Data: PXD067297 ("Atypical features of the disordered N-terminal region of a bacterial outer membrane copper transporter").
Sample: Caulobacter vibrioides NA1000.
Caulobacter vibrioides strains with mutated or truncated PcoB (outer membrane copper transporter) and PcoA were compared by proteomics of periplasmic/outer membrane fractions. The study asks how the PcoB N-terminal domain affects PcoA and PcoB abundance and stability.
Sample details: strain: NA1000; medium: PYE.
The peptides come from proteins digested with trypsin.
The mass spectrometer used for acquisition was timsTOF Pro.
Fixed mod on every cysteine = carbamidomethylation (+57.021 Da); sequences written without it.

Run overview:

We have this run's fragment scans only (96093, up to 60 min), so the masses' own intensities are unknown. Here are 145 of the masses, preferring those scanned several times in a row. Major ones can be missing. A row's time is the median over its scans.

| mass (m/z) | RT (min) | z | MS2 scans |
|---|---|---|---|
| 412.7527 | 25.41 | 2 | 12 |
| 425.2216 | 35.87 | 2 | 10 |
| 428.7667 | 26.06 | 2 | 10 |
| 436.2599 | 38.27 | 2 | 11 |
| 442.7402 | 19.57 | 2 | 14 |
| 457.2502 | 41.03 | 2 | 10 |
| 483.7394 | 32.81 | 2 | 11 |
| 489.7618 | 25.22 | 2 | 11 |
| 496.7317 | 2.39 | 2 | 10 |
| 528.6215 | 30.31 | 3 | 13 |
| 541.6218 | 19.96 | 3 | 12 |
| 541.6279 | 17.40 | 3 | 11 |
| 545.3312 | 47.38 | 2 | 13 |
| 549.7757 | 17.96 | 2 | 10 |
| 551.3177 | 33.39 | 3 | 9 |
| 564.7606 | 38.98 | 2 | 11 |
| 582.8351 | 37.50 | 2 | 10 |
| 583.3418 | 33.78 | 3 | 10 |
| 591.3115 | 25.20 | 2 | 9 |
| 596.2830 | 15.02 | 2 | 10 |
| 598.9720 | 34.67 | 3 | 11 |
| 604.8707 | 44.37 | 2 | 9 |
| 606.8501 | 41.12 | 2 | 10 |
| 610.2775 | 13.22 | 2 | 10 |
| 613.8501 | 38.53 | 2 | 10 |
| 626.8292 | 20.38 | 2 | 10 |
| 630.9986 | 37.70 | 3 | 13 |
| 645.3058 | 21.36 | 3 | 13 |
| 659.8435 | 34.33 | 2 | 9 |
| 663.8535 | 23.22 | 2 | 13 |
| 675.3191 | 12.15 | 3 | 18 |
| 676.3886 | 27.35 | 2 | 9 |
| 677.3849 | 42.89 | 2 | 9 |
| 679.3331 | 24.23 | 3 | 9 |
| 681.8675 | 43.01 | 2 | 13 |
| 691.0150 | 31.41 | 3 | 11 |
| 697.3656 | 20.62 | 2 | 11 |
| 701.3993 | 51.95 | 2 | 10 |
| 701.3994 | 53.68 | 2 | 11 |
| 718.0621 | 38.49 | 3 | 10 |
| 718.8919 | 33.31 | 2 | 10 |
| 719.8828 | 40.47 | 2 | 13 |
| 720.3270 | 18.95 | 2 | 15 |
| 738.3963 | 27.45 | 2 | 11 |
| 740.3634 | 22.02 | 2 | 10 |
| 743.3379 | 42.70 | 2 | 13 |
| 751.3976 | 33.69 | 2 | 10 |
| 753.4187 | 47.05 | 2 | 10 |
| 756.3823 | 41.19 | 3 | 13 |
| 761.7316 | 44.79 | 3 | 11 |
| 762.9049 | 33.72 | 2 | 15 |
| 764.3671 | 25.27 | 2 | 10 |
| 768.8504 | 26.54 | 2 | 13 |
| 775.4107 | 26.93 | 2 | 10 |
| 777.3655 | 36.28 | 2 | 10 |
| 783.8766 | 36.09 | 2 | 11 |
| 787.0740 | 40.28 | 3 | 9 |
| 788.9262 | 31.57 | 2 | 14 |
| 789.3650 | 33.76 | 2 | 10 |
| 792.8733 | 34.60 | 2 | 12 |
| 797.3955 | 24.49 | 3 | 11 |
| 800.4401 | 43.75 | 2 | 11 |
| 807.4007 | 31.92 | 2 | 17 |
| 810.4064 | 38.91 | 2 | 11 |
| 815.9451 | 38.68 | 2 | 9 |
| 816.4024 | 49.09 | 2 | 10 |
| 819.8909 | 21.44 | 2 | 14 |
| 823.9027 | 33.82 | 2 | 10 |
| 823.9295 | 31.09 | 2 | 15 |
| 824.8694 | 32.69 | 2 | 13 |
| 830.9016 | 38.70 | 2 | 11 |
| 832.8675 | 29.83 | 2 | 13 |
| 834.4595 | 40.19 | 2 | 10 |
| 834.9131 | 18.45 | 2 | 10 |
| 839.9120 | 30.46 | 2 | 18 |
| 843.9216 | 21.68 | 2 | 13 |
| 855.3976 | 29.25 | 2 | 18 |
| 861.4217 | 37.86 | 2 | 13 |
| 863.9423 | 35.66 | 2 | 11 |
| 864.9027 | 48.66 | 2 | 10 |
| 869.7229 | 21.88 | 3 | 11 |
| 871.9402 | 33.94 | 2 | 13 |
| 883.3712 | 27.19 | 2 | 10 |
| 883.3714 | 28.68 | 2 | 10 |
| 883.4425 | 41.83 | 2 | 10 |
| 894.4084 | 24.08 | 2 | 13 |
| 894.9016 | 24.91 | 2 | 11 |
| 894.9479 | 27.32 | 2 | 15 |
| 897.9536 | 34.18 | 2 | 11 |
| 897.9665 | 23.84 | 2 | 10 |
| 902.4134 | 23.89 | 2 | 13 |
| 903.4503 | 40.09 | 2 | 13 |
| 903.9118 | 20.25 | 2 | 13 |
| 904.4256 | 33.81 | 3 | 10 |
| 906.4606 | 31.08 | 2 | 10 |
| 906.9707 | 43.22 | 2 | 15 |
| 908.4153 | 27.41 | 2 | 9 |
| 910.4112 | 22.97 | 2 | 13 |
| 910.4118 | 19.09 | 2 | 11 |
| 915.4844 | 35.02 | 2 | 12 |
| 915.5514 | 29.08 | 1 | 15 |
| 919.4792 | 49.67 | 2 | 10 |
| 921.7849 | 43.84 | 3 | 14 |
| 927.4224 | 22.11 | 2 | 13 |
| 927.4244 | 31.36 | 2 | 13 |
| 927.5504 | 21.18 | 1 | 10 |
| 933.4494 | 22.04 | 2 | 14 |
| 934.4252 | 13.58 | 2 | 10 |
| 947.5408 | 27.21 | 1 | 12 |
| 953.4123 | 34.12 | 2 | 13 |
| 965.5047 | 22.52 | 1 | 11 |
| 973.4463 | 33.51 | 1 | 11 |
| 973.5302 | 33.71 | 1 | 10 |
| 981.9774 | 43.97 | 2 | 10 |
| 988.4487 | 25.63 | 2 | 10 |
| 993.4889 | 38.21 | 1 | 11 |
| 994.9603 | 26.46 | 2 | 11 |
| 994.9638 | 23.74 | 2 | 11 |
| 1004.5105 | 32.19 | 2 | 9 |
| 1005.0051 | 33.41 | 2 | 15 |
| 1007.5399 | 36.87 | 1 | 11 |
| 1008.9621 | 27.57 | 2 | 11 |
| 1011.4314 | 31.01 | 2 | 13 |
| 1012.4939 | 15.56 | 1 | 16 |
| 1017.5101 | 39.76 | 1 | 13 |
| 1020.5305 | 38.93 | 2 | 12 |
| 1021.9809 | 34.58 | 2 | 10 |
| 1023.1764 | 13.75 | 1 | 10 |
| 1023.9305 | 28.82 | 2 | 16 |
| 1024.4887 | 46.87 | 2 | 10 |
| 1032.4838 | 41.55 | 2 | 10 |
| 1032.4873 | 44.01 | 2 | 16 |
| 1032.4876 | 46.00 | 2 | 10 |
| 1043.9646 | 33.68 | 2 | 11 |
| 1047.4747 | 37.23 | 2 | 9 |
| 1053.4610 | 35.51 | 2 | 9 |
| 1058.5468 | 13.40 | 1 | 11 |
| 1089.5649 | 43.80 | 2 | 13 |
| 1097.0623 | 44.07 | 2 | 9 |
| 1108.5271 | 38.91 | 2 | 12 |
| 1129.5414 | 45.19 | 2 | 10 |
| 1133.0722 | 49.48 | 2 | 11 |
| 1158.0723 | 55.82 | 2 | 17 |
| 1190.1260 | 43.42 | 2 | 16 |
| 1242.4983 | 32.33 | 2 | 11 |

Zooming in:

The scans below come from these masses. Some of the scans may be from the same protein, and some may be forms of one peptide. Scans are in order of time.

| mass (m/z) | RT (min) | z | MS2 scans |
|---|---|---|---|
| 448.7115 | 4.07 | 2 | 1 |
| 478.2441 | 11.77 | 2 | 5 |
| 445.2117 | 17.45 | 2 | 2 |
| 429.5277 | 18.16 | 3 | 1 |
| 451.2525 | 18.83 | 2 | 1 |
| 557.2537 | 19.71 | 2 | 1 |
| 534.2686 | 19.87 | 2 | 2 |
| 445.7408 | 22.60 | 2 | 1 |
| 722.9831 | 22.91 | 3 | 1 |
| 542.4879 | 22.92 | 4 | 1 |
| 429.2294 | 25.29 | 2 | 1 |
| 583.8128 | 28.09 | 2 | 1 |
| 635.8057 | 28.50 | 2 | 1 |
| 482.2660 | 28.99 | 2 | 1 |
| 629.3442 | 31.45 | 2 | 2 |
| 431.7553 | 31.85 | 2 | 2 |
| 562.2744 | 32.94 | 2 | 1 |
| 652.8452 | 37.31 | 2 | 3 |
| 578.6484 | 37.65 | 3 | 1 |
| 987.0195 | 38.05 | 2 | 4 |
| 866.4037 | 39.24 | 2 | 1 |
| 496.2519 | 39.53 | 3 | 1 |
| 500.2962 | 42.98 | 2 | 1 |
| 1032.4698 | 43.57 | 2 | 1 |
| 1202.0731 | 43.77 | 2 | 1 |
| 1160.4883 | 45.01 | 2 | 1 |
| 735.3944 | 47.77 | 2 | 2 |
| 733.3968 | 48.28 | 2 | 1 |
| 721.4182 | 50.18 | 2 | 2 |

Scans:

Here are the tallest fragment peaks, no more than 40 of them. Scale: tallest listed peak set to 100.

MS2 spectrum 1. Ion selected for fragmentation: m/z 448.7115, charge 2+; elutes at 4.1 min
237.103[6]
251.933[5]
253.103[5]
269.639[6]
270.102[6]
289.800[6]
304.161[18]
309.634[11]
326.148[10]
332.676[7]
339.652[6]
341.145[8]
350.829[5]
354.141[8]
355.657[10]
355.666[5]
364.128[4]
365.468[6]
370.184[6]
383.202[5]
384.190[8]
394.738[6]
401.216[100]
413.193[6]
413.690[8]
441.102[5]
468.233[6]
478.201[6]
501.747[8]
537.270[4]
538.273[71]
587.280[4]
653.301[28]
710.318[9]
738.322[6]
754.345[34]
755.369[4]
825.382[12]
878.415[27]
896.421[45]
Shortlist:
1. AATDHPER	0.90
Source protein: Thymidylate synthase (thyA, Q9A6H0)
Labelled peaks:
y4^2: 269.639
y2: 304.161
b4-18: 341.145
internal-TDH: 354.141
y3-18: 383.202
y3-17: 384.190
y3: 401.216
y7^2: 413.193
b5-18: 478.201
y4: 538.273
y5: 653.301
y6: 754.345
y7: 825.382
p: 896.421

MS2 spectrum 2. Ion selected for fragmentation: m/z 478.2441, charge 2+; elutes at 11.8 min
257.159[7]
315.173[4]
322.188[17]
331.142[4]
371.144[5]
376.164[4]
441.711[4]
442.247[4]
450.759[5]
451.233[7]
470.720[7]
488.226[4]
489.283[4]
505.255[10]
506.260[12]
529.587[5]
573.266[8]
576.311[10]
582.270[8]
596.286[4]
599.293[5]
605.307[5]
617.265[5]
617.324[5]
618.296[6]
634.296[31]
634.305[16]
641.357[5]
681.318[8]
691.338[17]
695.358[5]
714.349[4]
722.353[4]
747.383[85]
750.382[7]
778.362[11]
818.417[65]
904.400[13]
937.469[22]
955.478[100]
Shortlist:
1. HAIEMQAR	0.99
Source protein: 7-cyano-7-deazaguanine synthase (queC, B8H3X3)
Labelled peaks:
b3: 322.188
internal-MQA: 331.142
b4: 451.233
y4-17: 488.226
y4: 505.255
b5: 582.270
y5-17: 617.265
y5: 634.296
y6: 747.383
y7: 818.417
p: 955.478

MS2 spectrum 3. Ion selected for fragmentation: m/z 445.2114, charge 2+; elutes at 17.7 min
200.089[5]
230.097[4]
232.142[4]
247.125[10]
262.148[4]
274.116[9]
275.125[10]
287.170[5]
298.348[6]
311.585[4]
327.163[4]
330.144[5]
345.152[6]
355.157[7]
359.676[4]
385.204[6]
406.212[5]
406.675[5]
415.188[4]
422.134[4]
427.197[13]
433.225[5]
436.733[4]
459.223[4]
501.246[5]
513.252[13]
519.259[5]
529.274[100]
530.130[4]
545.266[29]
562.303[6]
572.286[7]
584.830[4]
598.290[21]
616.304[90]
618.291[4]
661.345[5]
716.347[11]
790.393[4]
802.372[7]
Shortlist:
1. SWATPDGR	0.98
Source protein: Thymidylate synthase (thyA, Q9A6H0)
Labelled peaks:
y2: 232.142
b2: 274.116
y3-17: 330.144
b3: 345.152
y4-17: 427.197
y5: 545.266
y6-18: 598.290
y6: 616.304
y7: 802.372

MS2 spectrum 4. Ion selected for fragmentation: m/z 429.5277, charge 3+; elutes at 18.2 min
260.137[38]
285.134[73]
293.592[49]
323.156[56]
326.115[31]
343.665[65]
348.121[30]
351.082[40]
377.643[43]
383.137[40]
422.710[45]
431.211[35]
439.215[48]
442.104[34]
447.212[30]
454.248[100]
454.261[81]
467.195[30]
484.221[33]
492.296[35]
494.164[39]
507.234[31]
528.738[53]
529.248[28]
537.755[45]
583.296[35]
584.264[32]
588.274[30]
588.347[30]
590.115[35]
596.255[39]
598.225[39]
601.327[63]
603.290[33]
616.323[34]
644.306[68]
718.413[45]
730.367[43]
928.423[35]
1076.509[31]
Shortlist:
1. DPETNFEHAAR	0.98
Source protein: NAD(P)H:FMN oxidoreductase family protein (CCNA_01516, A0A0H3C7J6)
Labelled peaks:
y7^2: 422.710
y4: 454.248
y9-17^2: 529.248
y9^2: 537.755
y5: 583.296
y6: 730.367
y8-17: 928.423

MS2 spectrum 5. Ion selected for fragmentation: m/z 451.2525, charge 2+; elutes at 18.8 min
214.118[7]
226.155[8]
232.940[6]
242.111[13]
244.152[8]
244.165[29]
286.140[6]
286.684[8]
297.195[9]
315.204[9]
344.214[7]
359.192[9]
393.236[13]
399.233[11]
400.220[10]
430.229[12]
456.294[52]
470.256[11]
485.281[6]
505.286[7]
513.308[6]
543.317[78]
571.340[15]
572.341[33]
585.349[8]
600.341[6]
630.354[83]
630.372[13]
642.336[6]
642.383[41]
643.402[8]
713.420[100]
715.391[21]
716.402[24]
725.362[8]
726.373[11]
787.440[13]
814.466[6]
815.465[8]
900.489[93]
Shortlist:
1. STAVLDAPK	0.99
Source protein: Thymidylate synthase (thyA, Q9A6H0)
Labelled peaks:
y2-18: 226.155
b3-18: 242.111
y2: 244.165
y3: 315.204
b4: 359.192
y4: 430.229
y5: 543.317
y6: 642.383
y7: 713.420
y8: 814.466

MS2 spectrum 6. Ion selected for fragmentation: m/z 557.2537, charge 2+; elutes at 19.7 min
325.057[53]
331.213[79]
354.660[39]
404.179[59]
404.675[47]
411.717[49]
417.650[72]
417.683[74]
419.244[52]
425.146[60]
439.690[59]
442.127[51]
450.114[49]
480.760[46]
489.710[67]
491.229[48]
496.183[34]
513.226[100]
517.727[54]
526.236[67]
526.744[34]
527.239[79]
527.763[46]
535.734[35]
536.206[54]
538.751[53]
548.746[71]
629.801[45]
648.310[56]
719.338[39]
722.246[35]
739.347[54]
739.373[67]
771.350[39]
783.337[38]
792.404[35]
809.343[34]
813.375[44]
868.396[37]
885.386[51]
Shortlist: unknown

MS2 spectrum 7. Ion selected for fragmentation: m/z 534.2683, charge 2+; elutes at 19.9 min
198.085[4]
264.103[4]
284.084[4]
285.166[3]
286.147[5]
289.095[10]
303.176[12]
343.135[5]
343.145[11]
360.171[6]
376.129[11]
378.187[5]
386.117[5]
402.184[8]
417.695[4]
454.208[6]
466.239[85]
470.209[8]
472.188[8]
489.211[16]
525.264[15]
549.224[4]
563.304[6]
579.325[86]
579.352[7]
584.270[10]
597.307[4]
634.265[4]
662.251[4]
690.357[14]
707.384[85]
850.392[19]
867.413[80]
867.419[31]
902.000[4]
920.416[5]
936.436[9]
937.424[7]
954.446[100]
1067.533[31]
Shortlist:
1. LSCQLYQR	0.99
Source protein: Thymidylate synthase (thyA, Q9A6H0)
Labelled peaks:
y2-18: 285.166
y2-17: 286.147
internal-CQ: 289.095
y2: 303.176
b3-18: 343.145
internal-SCQ: 376.129
y3: 466.239
b4-17: 472.188
b4: 489.211
p-18^2: 525.264
y4: 579.325
y5-17: 690.357
y5: 707.384
y6-17: 850.392
y6: 867.413
y7-18: 936.436
y7-17: 937.424
y7: 954.446
p: 1067.533

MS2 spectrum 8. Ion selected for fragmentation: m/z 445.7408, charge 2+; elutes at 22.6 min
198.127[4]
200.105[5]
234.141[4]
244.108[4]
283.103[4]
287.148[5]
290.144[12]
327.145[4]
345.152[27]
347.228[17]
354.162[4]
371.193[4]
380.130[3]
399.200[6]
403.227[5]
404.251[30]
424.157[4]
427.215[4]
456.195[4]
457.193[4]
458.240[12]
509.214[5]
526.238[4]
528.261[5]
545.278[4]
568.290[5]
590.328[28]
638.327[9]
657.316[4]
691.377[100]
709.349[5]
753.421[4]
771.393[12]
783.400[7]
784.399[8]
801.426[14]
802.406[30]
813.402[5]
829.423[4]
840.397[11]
Shortlist:
1. AQTWGLSK	0.99
Source protein: 7-cyano-7-deazaguanine synthase (queC, B8H3X3)
Labelled peaks:
b2: 200.105
y2: 234.141
internal-WG: 244.108
internal-TWG-18: 327.145
internal-TWG: 345.152
y3: 347.228
y4: 404.251
internal-TWGL: 458.240
b5-18: 526.238
y5: 590.328
y6: 691.377
y7-18: 801.426
y7-17: 802.406

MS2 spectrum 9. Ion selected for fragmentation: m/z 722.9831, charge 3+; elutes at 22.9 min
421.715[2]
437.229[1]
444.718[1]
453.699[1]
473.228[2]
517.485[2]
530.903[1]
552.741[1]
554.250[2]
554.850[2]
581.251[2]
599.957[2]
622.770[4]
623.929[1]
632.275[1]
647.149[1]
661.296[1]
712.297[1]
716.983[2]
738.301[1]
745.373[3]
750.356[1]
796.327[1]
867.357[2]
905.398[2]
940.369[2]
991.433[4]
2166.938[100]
Shortlist:
1. GQLHAWGHGCGTCPACELR	0.90
Source protein: 7-cyano-7-deazaguanine synthase (queC, B8H3X3)
Labelled peaks:
b10^2: 552.741
b11^2: 581.251
b12-18^2: 622.770
p-18^3: 716.983
y6: 745.373
b7: 750.356
b16-17^2: 867.357
y7: 905.398
b17^2: 940.369
y17^2: 991.433
p: 2166.938

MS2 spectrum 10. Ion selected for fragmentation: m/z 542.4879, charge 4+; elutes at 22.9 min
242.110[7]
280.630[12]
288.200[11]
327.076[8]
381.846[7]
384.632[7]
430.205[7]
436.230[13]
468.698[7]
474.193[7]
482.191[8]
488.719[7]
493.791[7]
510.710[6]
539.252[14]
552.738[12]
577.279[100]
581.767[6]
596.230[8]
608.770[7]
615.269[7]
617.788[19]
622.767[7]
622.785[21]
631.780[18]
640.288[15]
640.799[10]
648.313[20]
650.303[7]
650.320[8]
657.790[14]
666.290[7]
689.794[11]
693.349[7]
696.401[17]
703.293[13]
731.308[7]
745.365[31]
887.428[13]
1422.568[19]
Shortlist:
1. GQLHAWGHGCGTCPACELR	0.99
Source protein: 7-cyano-7-deazaguanine synthase (queC, B8H3X3)
Labelled peaks:
y4-17^2: 280.630
y2: 288.200
b4: 436.230
b10^2: 552.738
y4: 577.279
b12-18^2: 622.767
b12^2: 631.780
y5: 648.313
b6: 693.349
b13-17^2: 703.293
y6: 745.365
b8: 887.428
b13: 1422.568

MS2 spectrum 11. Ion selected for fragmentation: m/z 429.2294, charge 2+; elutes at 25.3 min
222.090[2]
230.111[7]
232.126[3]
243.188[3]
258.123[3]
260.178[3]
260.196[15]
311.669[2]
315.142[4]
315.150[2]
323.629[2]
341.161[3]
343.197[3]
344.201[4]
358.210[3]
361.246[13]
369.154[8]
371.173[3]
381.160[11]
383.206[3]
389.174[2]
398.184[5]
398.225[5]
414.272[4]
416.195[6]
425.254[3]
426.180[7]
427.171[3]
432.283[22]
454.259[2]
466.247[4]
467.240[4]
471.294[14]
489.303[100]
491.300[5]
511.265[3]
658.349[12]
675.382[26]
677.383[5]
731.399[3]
Shortlist:
1. WAGPDALK	0.85
Source protein: AAA ATPase domain protein (CCNA_00580, A0A0H3C522)
Labelled peaks:
b2: 258.123
y2: 260.196
b3: 315.142

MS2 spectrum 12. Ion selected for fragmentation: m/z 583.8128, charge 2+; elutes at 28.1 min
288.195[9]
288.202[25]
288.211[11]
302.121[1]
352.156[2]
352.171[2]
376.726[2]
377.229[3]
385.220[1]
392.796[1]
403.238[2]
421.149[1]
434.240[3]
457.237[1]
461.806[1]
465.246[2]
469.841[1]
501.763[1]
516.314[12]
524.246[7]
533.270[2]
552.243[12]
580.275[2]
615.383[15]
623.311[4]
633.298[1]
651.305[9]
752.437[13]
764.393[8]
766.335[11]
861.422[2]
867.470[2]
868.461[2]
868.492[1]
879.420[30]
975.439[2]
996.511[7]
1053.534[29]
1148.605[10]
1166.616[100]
Shortlist:
1. LGEDHVLDIR	0.99
Source protein: 7-cyano-7-deazaguanine synthase (queC, B8H3X3)
Labelled peaks:
y2: 288.202
y6^2: 376.726
y3-18: 385.220
y7^2: 434.240
internal-DHVL: 465.246
y4: 516.314
a5: 524.246
b5: 552.243
y5: 615.383
a6: 623.311
b6-18: 633.298
b6: 651.305
y6: 752.437
b7: 764.393
b8-18: 861.422
y7: 867.470
b8: 879.420
y8: 996.511
y9: 1053.534
p: 1166.616

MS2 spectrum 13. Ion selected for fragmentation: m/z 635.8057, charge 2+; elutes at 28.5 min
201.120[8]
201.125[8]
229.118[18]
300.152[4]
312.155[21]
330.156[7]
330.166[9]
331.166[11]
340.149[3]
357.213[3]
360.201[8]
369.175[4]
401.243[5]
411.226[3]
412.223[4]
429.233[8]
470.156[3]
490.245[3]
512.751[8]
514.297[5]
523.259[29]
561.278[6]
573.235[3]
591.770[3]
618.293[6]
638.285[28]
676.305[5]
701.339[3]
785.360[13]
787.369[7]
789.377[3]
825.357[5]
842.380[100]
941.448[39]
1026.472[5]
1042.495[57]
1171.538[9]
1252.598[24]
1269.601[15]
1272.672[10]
Shortlist:
1. VETVGFDYGQR	0.99
Source protein: 7-cyano-7-deazaguanine synthase (queC, B8H3X3)
Labelled peaks:
a2: 201.125
b2: 229.118
b3-18: 312.155
b3: 330.166
y3: 360.201
a4: 401.243
b4-18: 411.226
b4: 429.233
y9-18^2: 512.751
y4: 523.259
y5: 638.285
y6: 785.360
y7-17: 825.357
y7: 842.380
y8: 941.448
y9: 1042.495
y10: 1171.538

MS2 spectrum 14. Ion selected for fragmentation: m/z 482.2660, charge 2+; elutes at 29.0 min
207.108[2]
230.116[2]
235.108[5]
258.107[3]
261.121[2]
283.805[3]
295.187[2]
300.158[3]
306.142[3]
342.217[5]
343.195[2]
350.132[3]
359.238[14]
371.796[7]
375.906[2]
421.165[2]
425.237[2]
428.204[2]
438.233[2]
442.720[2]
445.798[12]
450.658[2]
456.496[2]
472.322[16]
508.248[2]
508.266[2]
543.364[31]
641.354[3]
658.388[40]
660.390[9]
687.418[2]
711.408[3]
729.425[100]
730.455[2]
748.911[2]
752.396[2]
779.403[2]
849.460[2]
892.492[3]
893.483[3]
Shortlist:
1. AYADAILAR	0.99
Source protein: Glutathione S-transferase (CCNA_02167, A0A0H3C9Q2)
Labelled peaks:
b2: 235.108
internal-ADA: 258.107
b3: 306.142
y3-17: 342.217
internal-YAD: 350.132
y3: 359.238
b4: 421.165
y8-17^2: 438.233
y4: 472.322
y5: 543.364
y6-17: 641.354
y6: 658.388
y7-18: 711.408
y7: 729.425
y8: 892.492

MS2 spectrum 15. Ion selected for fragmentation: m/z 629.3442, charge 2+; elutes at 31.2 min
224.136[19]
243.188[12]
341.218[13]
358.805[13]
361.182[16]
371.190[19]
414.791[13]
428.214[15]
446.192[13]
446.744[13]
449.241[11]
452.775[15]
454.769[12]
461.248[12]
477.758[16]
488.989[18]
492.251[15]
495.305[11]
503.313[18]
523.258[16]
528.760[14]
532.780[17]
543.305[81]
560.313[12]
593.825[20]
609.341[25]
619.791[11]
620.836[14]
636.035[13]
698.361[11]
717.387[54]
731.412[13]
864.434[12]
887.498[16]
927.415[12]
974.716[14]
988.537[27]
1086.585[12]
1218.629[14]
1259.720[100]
Shortlist:
1. ATPTGISAVVDAR	0.90
2. ATPTGISGVIDAR	0.05
Source protein: Apolipoprotein N-acyltransferase (lnt, Q9AC16)
Labelled peaks (best match):
y3: 361.182
b4: 371.190
b5: 428.214
y11^2: 543.305
y12^2: 593.825
p-17^2: 620.836
y7: 717.387
y9: 887.498
y10: 988.537

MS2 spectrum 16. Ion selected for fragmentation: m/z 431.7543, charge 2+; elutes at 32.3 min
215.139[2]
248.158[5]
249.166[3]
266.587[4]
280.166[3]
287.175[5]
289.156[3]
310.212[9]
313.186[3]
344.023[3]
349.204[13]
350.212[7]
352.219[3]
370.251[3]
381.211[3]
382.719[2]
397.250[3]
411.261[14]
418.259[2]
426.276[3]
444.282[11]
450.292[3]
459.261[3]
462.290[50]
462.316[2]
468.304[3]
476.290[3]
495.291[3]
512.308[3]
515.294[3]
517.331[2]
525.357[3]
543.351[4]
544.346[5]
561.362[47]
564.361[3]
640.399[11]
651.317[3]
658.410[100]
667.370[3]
Shortlist:
1. GFPVLTTK	0.99
Source protein: Thymidylate synthase (thyA, Q9A6H0)
Labelled peaks:
internal-LT: 215.139
y2: 248.158
internal-PVL: 310.212
y3: 349.204
internal-PVLT: 411.261
y4-18: 444.282
y4: 462.290
internal-PVLTT: 512.308
y5-18: 543.351
y5: 561.362
y6-18: 640.399
y6: 658.410

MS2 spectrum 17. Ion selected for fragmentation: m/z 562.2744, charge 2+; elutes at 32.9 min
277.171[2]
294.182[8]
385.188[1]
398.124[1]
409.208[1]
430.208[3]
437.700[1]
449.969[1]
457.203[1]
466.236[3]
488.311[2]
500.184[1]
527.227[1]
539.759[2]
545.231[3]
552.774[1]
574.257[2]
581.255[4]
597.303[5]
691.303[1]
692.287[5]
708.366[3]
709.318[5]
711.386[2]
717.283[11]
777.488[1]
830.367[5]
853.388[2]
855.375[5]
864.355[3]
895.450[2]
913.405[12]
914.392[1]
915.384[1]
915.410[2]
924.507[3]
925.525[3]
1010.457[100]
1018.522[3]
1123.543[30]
Shortlist:
1. IPGFQDGDFK	0.99
Source protein: Glutathione S-transferase (CCNA_02167, A0A0H3C9Q2)
Labelled peaks:
y2: 294.182
y3: 409.208
internal-PGFQ: 430.208
y8^2: 457.203
internal-PGFQD: 545.231
y5: 581.255
y6-18: 691.303
y6-17: 692.287
y6: 709.318
b8: 830.367
y8: 913.405
y9: 1010.457
p: 1123.543

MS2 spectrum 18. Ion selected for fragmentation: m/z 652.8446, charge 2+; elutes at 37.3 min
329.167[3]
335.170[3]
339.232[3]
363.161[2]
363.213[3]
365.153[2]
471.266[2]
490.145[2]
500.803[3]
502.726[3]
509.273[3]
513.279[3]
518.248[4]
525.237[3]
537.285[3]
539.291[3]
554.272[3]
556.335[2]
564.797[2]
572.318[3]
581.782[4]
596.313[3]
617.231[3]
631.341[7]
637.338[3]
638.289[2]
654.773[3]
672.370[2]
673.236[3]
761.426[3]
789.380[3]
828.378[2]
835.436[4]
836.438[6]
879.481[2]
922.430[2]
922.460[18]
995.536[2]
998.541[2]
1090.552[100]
Shortlist:
1. TIPASGFLVEDR	0.90
Source protein: Glutathione S-transferase (CCNA_02167, A0A0H3C9Q2)
Labelled peaks:
b6-18: 509.273
y4: 518.248
y5: 631.341
y7: 835.436
y8: 922.460
y10: 1090.552

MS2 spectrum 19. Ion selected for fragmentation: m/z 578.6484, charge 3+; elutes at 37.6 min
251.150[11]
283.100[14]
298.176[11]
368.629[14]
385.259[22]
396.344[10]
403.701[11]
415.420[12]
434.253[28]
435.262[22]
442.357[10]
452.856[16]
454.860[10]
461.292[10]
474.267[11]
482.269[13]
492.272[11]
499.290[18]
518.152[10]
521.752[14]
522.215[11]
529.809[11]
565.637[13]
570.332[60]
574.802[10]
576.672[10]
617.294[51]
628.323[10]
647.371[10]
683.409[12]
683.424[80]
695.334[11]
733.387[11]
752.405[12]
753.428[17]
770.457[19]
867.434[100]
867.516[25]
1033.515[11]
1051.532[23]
Shortlist:
1. LHPIAGYDPSLANPLR	0.99
Source protein: CoA pyrophosphatase (CCNA_00412, A0A0H3C5T9)
Labelled peaks:
b2: 251.150
internal-PSL: 298.176
y3: 385.259
y8^2: 434.253
b4: 461.292
y4-17: 482.269
y4: 499.290
y5: 570.332
internal-PIAGYD: 617.294
y12-18^2: 628.323
y6: 683.424
y14-18^2: 733.387
b7: 752.405
y7-17: 753.428
y7: 770.457
b8: 867.434
y8: 867.516
b10-18: 1033.515
b10: 1051.532

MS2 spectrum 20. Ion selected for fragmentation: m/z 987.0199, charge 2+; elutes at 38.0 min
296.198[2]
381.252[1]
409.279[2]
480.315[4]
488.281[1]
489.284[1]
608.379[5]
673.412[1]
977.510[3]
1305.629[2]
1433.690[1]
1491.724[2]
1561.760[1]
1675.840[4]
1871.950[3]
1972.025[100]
Shortlist: no peptide assigned

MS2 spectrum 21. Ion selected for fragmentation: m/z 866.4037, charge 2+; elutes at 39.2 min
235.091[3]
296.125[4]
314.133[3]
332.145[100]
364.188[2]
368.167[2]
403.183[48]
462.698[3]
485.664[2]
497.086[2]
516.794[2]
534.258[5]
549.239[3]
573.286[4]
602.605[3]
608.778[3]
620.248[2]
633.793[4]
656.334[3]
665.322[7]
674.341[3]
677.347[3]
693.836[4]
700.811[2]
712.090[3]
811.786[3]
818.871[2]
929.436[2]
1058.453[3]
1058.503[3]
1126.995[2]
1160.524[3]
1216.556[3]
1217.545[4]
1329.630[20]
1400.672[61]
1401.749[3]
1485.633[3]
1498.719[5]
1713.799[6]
Shortlist:
1. SLYEALHDETGLAPSE	0.99
Source protein: CoA pyrophosphatase (CCNA_00412, A0A0H3C5T9)
Labelled peaks:
y2: 235.091
y3-18: 314.133
y3: 332.145
b3: 364.188
y4: 403.183
y6: 573.286
b11^2: 608.778
y7-18: 656.334
b12^2: 665.322
y7: 674.341
b6: 677.347
b8: 929.436
b11: 1216.556
b12: 1329.630
b13: 1400.672

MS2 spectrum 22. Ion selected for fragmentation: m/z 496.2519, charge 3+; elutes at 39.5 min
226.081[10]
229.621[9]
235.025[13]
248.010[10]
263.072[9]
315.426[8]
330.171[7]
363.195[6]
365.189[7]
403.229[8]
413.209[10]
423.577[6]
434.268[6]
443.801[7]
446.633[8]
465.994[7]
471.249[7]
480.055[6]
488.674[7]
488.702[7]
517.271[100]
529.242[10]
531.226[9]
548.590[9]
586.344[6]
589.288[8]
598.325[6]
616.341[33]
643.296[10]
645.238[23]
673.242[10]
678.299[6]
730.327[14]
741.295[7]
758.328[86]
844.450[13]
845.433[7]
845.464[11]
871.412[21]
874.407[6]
Shortlist:
1. INHMFDLVNEVR	0.99
Source protein: NAD(P)H:FMN oxidoreductase family protein (CCNA_01516, A0A0H3C7J6)
Labelled peaks:
b3: 365.189
y3: 403.229
y4: 517.271
y5-18: 598.325
y5: 616.341
b5: 643.296
b6-17: 741.295
b6: 758.328
y7: 844.450
b7: 871.412

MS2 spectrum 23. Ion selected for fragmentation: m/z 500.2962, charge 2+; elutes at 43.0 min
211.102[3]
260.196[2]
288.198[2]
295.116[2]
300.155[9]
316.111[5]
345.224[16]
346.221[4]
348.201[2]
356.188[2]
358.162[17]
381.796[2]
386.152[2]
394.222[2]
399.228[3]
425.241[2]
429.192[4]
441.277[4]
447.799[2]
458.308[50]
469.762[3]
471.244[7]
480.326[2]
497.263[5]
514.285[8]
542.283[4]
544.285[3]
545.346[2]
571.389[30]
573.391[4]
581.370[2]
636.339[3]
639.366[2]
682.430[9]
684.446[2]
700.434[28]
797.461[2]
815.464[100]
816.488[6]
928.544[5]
Shortlist:
1. ALDEILGLR	0.99
Source protein: NAD(P)H:FMN oxidoreductase family protein (CCNA_01516, A0A0H3C7J6)
Labelled peaks:
y2: 288.198
b3: 300.155
y3: 345.224
internal-LDE: 358.162
y7-18^2: 399.228
b4: 429.192
y4-17: 441.277
y4: 458.308
internal-LDEI: 471.244
a5: 514.285
b5: 542.283
y5: 571.389
y6-18: 682.430
y6: 700.434
y7-18: 797.461
y7: 815.464
y8: 928.544

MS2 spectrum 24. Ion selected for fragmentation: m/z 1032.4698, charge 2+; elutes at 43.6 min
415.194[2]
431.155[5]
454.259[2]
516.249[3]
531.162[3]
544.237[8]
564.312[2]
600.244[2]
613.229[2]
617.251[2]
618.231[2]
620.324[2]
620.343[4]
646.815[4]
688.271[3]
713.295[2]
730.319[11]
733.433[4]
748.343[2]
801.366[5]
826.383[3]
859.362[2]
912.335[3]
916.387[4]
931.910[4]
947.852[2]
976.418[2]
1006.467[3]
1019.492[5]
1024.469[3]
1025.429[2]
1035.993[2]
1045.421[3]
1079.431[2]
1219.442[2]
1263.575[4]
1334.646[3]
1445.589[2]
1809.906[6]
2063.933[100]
Shortlist:
1. IWDEWADENGDLGPVYGK	0.90
Source protein: Thymidylate synthase (thyA, Q9A6H0)
Labelled peaks:
b3: 415.194
internal-WDE: 431.155
a4: 516.249
b4: 544.237
y6: 620.343
b5: 730.319
y7: 733.433
b6: 801.366
b7: 916.387
b8: 1045.421
y12: 1263.575
y13: 1334.646
p: 2063.933

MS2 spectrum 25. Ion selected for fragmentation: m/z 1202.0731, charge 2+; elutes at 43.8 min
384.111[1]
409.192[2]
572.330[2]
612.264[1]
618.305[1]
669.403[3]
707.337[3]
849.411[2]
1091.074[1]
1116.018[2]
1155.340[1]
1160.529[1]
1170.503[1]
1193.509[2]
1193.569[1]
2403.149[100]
Shortlist:
1. APYFDLPGGAVDGDETEPQAVVR	0.60
Source protein: MutT/nudix family hydrolase (CCNA_01184, A0A0H3C7B5), if the peptide is right
Labelled peaks:
y6: 669.403
b6: 707.337
p-17^2: 1193.569
p: 2403.149

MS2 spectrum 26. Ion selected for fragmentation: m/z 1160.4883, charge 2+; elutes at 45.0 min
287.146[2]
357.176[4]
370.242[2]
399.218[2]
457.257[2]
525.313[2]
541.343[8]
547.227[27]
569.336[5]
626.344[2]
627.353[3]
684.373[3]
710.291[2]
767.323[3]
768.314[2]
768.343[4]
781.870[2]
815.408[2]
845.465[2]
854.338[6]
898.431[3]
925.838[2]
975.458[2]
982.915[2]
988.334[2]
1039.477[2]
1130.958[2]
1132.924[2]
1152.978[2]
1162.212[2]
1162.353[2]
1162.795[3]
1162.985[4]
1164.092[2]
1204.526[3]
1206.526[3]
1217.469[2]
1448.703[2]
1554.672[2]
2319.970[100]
Shortlist:
1. GIDALVGGMCETDFSGYPDCR	0.90
Source protein: 7-cyano-7-deazaguanine synthase (queC, B8H3X3)
Labelled peaks:
b4: 357.176
y4: 547.227
b6: 569.336
b7: 626.344
y5: 710.291
y6: 767.323
y7: 854.338
b12: 1204.526
y10: 1217.469
p: 2319.970

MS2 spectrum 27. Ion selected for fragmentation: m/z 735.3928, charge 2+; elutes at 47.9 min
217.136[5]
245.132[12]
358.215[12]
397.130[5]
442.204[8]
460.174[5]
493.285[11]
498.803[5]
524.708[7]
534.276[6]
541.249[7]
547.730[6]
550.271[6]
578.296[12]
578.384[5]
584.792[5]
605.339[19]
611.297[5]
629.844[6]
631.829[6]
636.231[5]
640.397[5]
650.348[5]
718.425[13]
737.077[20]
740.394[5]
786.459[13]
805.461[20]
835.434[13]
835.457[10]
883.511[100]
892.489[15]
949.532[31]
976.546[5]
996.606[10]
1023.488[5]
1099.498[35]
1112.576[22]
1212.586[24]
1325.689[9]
Shortlist:
1. MLIYGSSLSPFVR	0.99
Source protein: Glutathione S-transferase (CCNA_02167, A0A0H3C9Q2)
Labelled peaks:
a2: 217.136
b2: 245.132
b3: 358.215
b5: 578.296
y5: 605.339
y6: 718.425
y7: 805.461
y8: 892.489
y10: 1112.576

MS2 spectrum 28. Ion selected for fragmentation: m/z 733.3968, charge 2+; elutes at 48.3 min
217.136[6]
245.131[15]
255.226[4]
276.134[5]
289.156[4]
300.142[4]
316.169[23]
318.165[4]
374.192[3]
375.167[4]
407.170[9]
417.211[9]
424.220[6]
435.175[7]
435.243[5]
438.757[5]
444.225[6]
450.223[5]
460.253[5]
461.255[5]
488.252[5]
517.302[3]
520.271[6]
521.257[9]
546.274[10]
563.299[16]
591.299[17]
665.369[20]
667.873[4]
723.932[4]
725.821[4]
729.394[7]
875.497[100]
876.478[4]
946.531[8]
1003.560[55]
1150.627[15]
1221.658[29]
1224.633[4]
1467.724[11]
Shortlist:
1. MLAFGAPIAGLNYK	0.99
Source protein: MutT/nudix family hydrolase (CCNA_01184, A0A0H3C7B5)
Labelled peaks:
a2: 217.136
b2: 245.131
internal-AFG: 276.134
b3: 316.169
y3: 424.220
y4-17: 520.271
a6: 563.299
b6: 591.299
y6: 665.369
y13^2: 667.873
y8: 875.497
y9: 946.531
y10: 1003.560
y11: 1150.627
y12: 1221.658

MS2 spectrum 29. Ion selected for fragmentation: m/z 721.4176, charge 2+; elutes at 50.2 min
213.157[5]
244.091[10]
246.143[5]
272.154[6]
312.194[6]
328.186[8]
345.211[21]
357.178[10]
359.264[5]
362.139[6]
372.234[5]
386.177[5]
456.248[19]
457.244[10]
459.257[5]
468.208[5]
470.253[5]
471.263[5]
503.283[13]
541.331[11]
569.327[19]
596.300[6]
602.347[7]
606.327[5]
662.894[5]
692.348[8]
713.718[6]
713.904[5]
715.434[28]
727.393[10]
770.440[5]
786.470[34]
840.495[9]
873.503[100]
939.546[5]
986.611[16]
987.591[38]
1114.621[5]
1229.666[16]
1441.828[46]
Shortlist:
1. VIDQISALVENLK	0.99
Source protein: Thymidylate synthase (thyA, Q9A6H0)
Labelled peaks:
b2: 213.157
internal-DQ: 244.091
b3: 328.186
internal-IDQ: 357.178
b4: 456.248
y4: 503.283
a5: 541.331
b5: 569.327
y5: 602.347
y11-18^2: 606.327
y6: 715.434
b7: 727.393
y7: 786.470
b8: 840.495
y8: 873.503
b9: 939.546
y11: 1229.666
p: 1441.828

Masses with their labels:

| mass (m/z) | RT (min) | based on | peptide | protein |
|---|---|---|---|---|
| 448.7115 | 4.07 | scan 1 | AATDHPER | thyA |
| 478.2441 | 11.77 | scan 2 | HAIEMQAR | queC |
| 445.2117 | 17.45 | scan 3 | SWATPDGR | thyA |
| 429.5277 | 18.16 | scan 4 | DPETNFEHAAR | NAD(P)H:FMN oxidoreductase family protein (A0A0H3C7J6) |
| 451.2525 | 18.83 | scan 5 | STAVLDAPK | thyA |
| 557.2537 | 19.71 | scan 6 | unassigned | - |
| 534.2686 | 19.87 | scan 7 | LSCQLYQR | thyA |
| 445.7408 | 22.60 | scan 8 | AQTWGLSK | queC |
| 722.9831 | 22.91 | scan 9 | GQLHAWGHGCGTCPACELR | queC |
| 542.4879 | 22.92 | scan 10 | GQLHAWGHGCGTCPACELR | queC |
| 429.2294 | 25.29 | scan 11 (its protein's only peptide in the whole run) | WAGPDALK | AAA ATPase domain protein (A0A0H3C522) (rests on one peptide) |
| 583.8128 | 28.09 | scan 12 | LGEDHVLDIR | queC |
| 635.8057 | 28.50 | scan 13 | VETVGFDYGQR | queC |
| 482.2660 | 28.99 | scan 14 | AYADAILAR | Glutathione S-transferase (A0A0H3C9Q2) |
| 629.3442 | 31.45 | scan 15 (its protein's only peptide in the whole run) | ATPTGISAVVDAR | lnt (rests on one peptide) |
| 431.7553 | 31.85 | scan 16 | GFPVLTTK | thyA |
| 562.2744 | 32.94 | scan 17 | IPGFQDGDFK | Glutathione S-transferase (A0A0H3C9Q2) |
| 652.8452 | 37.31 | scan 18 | TIPASGFLVEDR | Glutathione S-transferase (A0A0H3C9Q2) |
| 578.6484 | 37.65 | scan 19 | LHPIAGYDPSLANPLR | CoA pyrophosphatase (A0A0H3C5T9) |
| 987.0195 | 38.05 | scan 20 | unassigned | - |
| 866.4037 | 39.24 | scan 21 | SLYEALHDETGLAPSE | CoA pyrophosphatase (A0A0H3C5T9) |
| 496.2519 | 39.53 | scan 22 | INHMFDLVNEVR | NAD(P)H:FMN oxidoreductase family protein (A0A0H3C7J6) |
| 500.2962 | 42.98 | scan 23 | ALDEILGLR | NAD(P)H:FMN oxidoreductase family protein (A0A0H3C7J6) |
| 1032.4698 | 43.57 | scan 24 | IWDEWADENGDLGPVYGK | thyA |
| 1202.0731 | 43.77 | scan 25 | APYFDLPGGAVDGDETEPQAVVR (uncertain) | MutT/nudix family hydrolase (A0A0H3C7B5), if the peptide is right |
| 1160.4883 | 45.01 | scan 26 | GIDALVGGMCETDFSGYPDCR | queC |
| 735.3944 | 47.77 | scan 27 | MLIYGSSLSPFVR | Glutathione S-transferase (A0A0H3C9Q2) |
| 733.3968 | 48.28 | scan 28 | MLAFGAPIAGLNYK | MutT/nudix family hydrolase (A0A0H3C7B5) |
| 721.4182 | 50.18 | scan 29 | VIDQISALVENLK | thyA |

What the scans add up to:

- Scans 1, 3, 5, 7, 16, 24 and 29: 7 peptides of Thymidylate synthase (thyA, Q9A6H0). These scans cover residues 2-18, 57-64, 95-112, 116-136 and 175-182 of its 279 residues.
- Scans 2, 8, 9, 10, 12, 13 and 26: 6 peptides of 7-cyano-7-deazaguanine synthase (queC, B8H3X3). These scans cover residues 33-51, 69-78, 125-145, 176-183 and 207-225 of its 242 residues.
- Scans 4, 22 and 23: 3 peptides of NAD(P)H:FMN oxidoreductase family protein (CCNA_01516, A0A0H3C7J6). These scans cover residues 89-100, 122-132 and 162-170 of its 210 residues.
- Scans 14, 17, 18 and 27: 4 peptides of Glutathione S-transferase (CCNA_02167, A0A0H3C9Q2). These scans cover residues 1-13, 49-58, 145-156 and 186-194 of its 210 residues.
- Scans 19 and 21: 2 peptides of CoA pyrophosphatase (CCNA_00412, A0A0H3C5T9). These scans cover residues 14-29 and 201-216 of its 216 residues.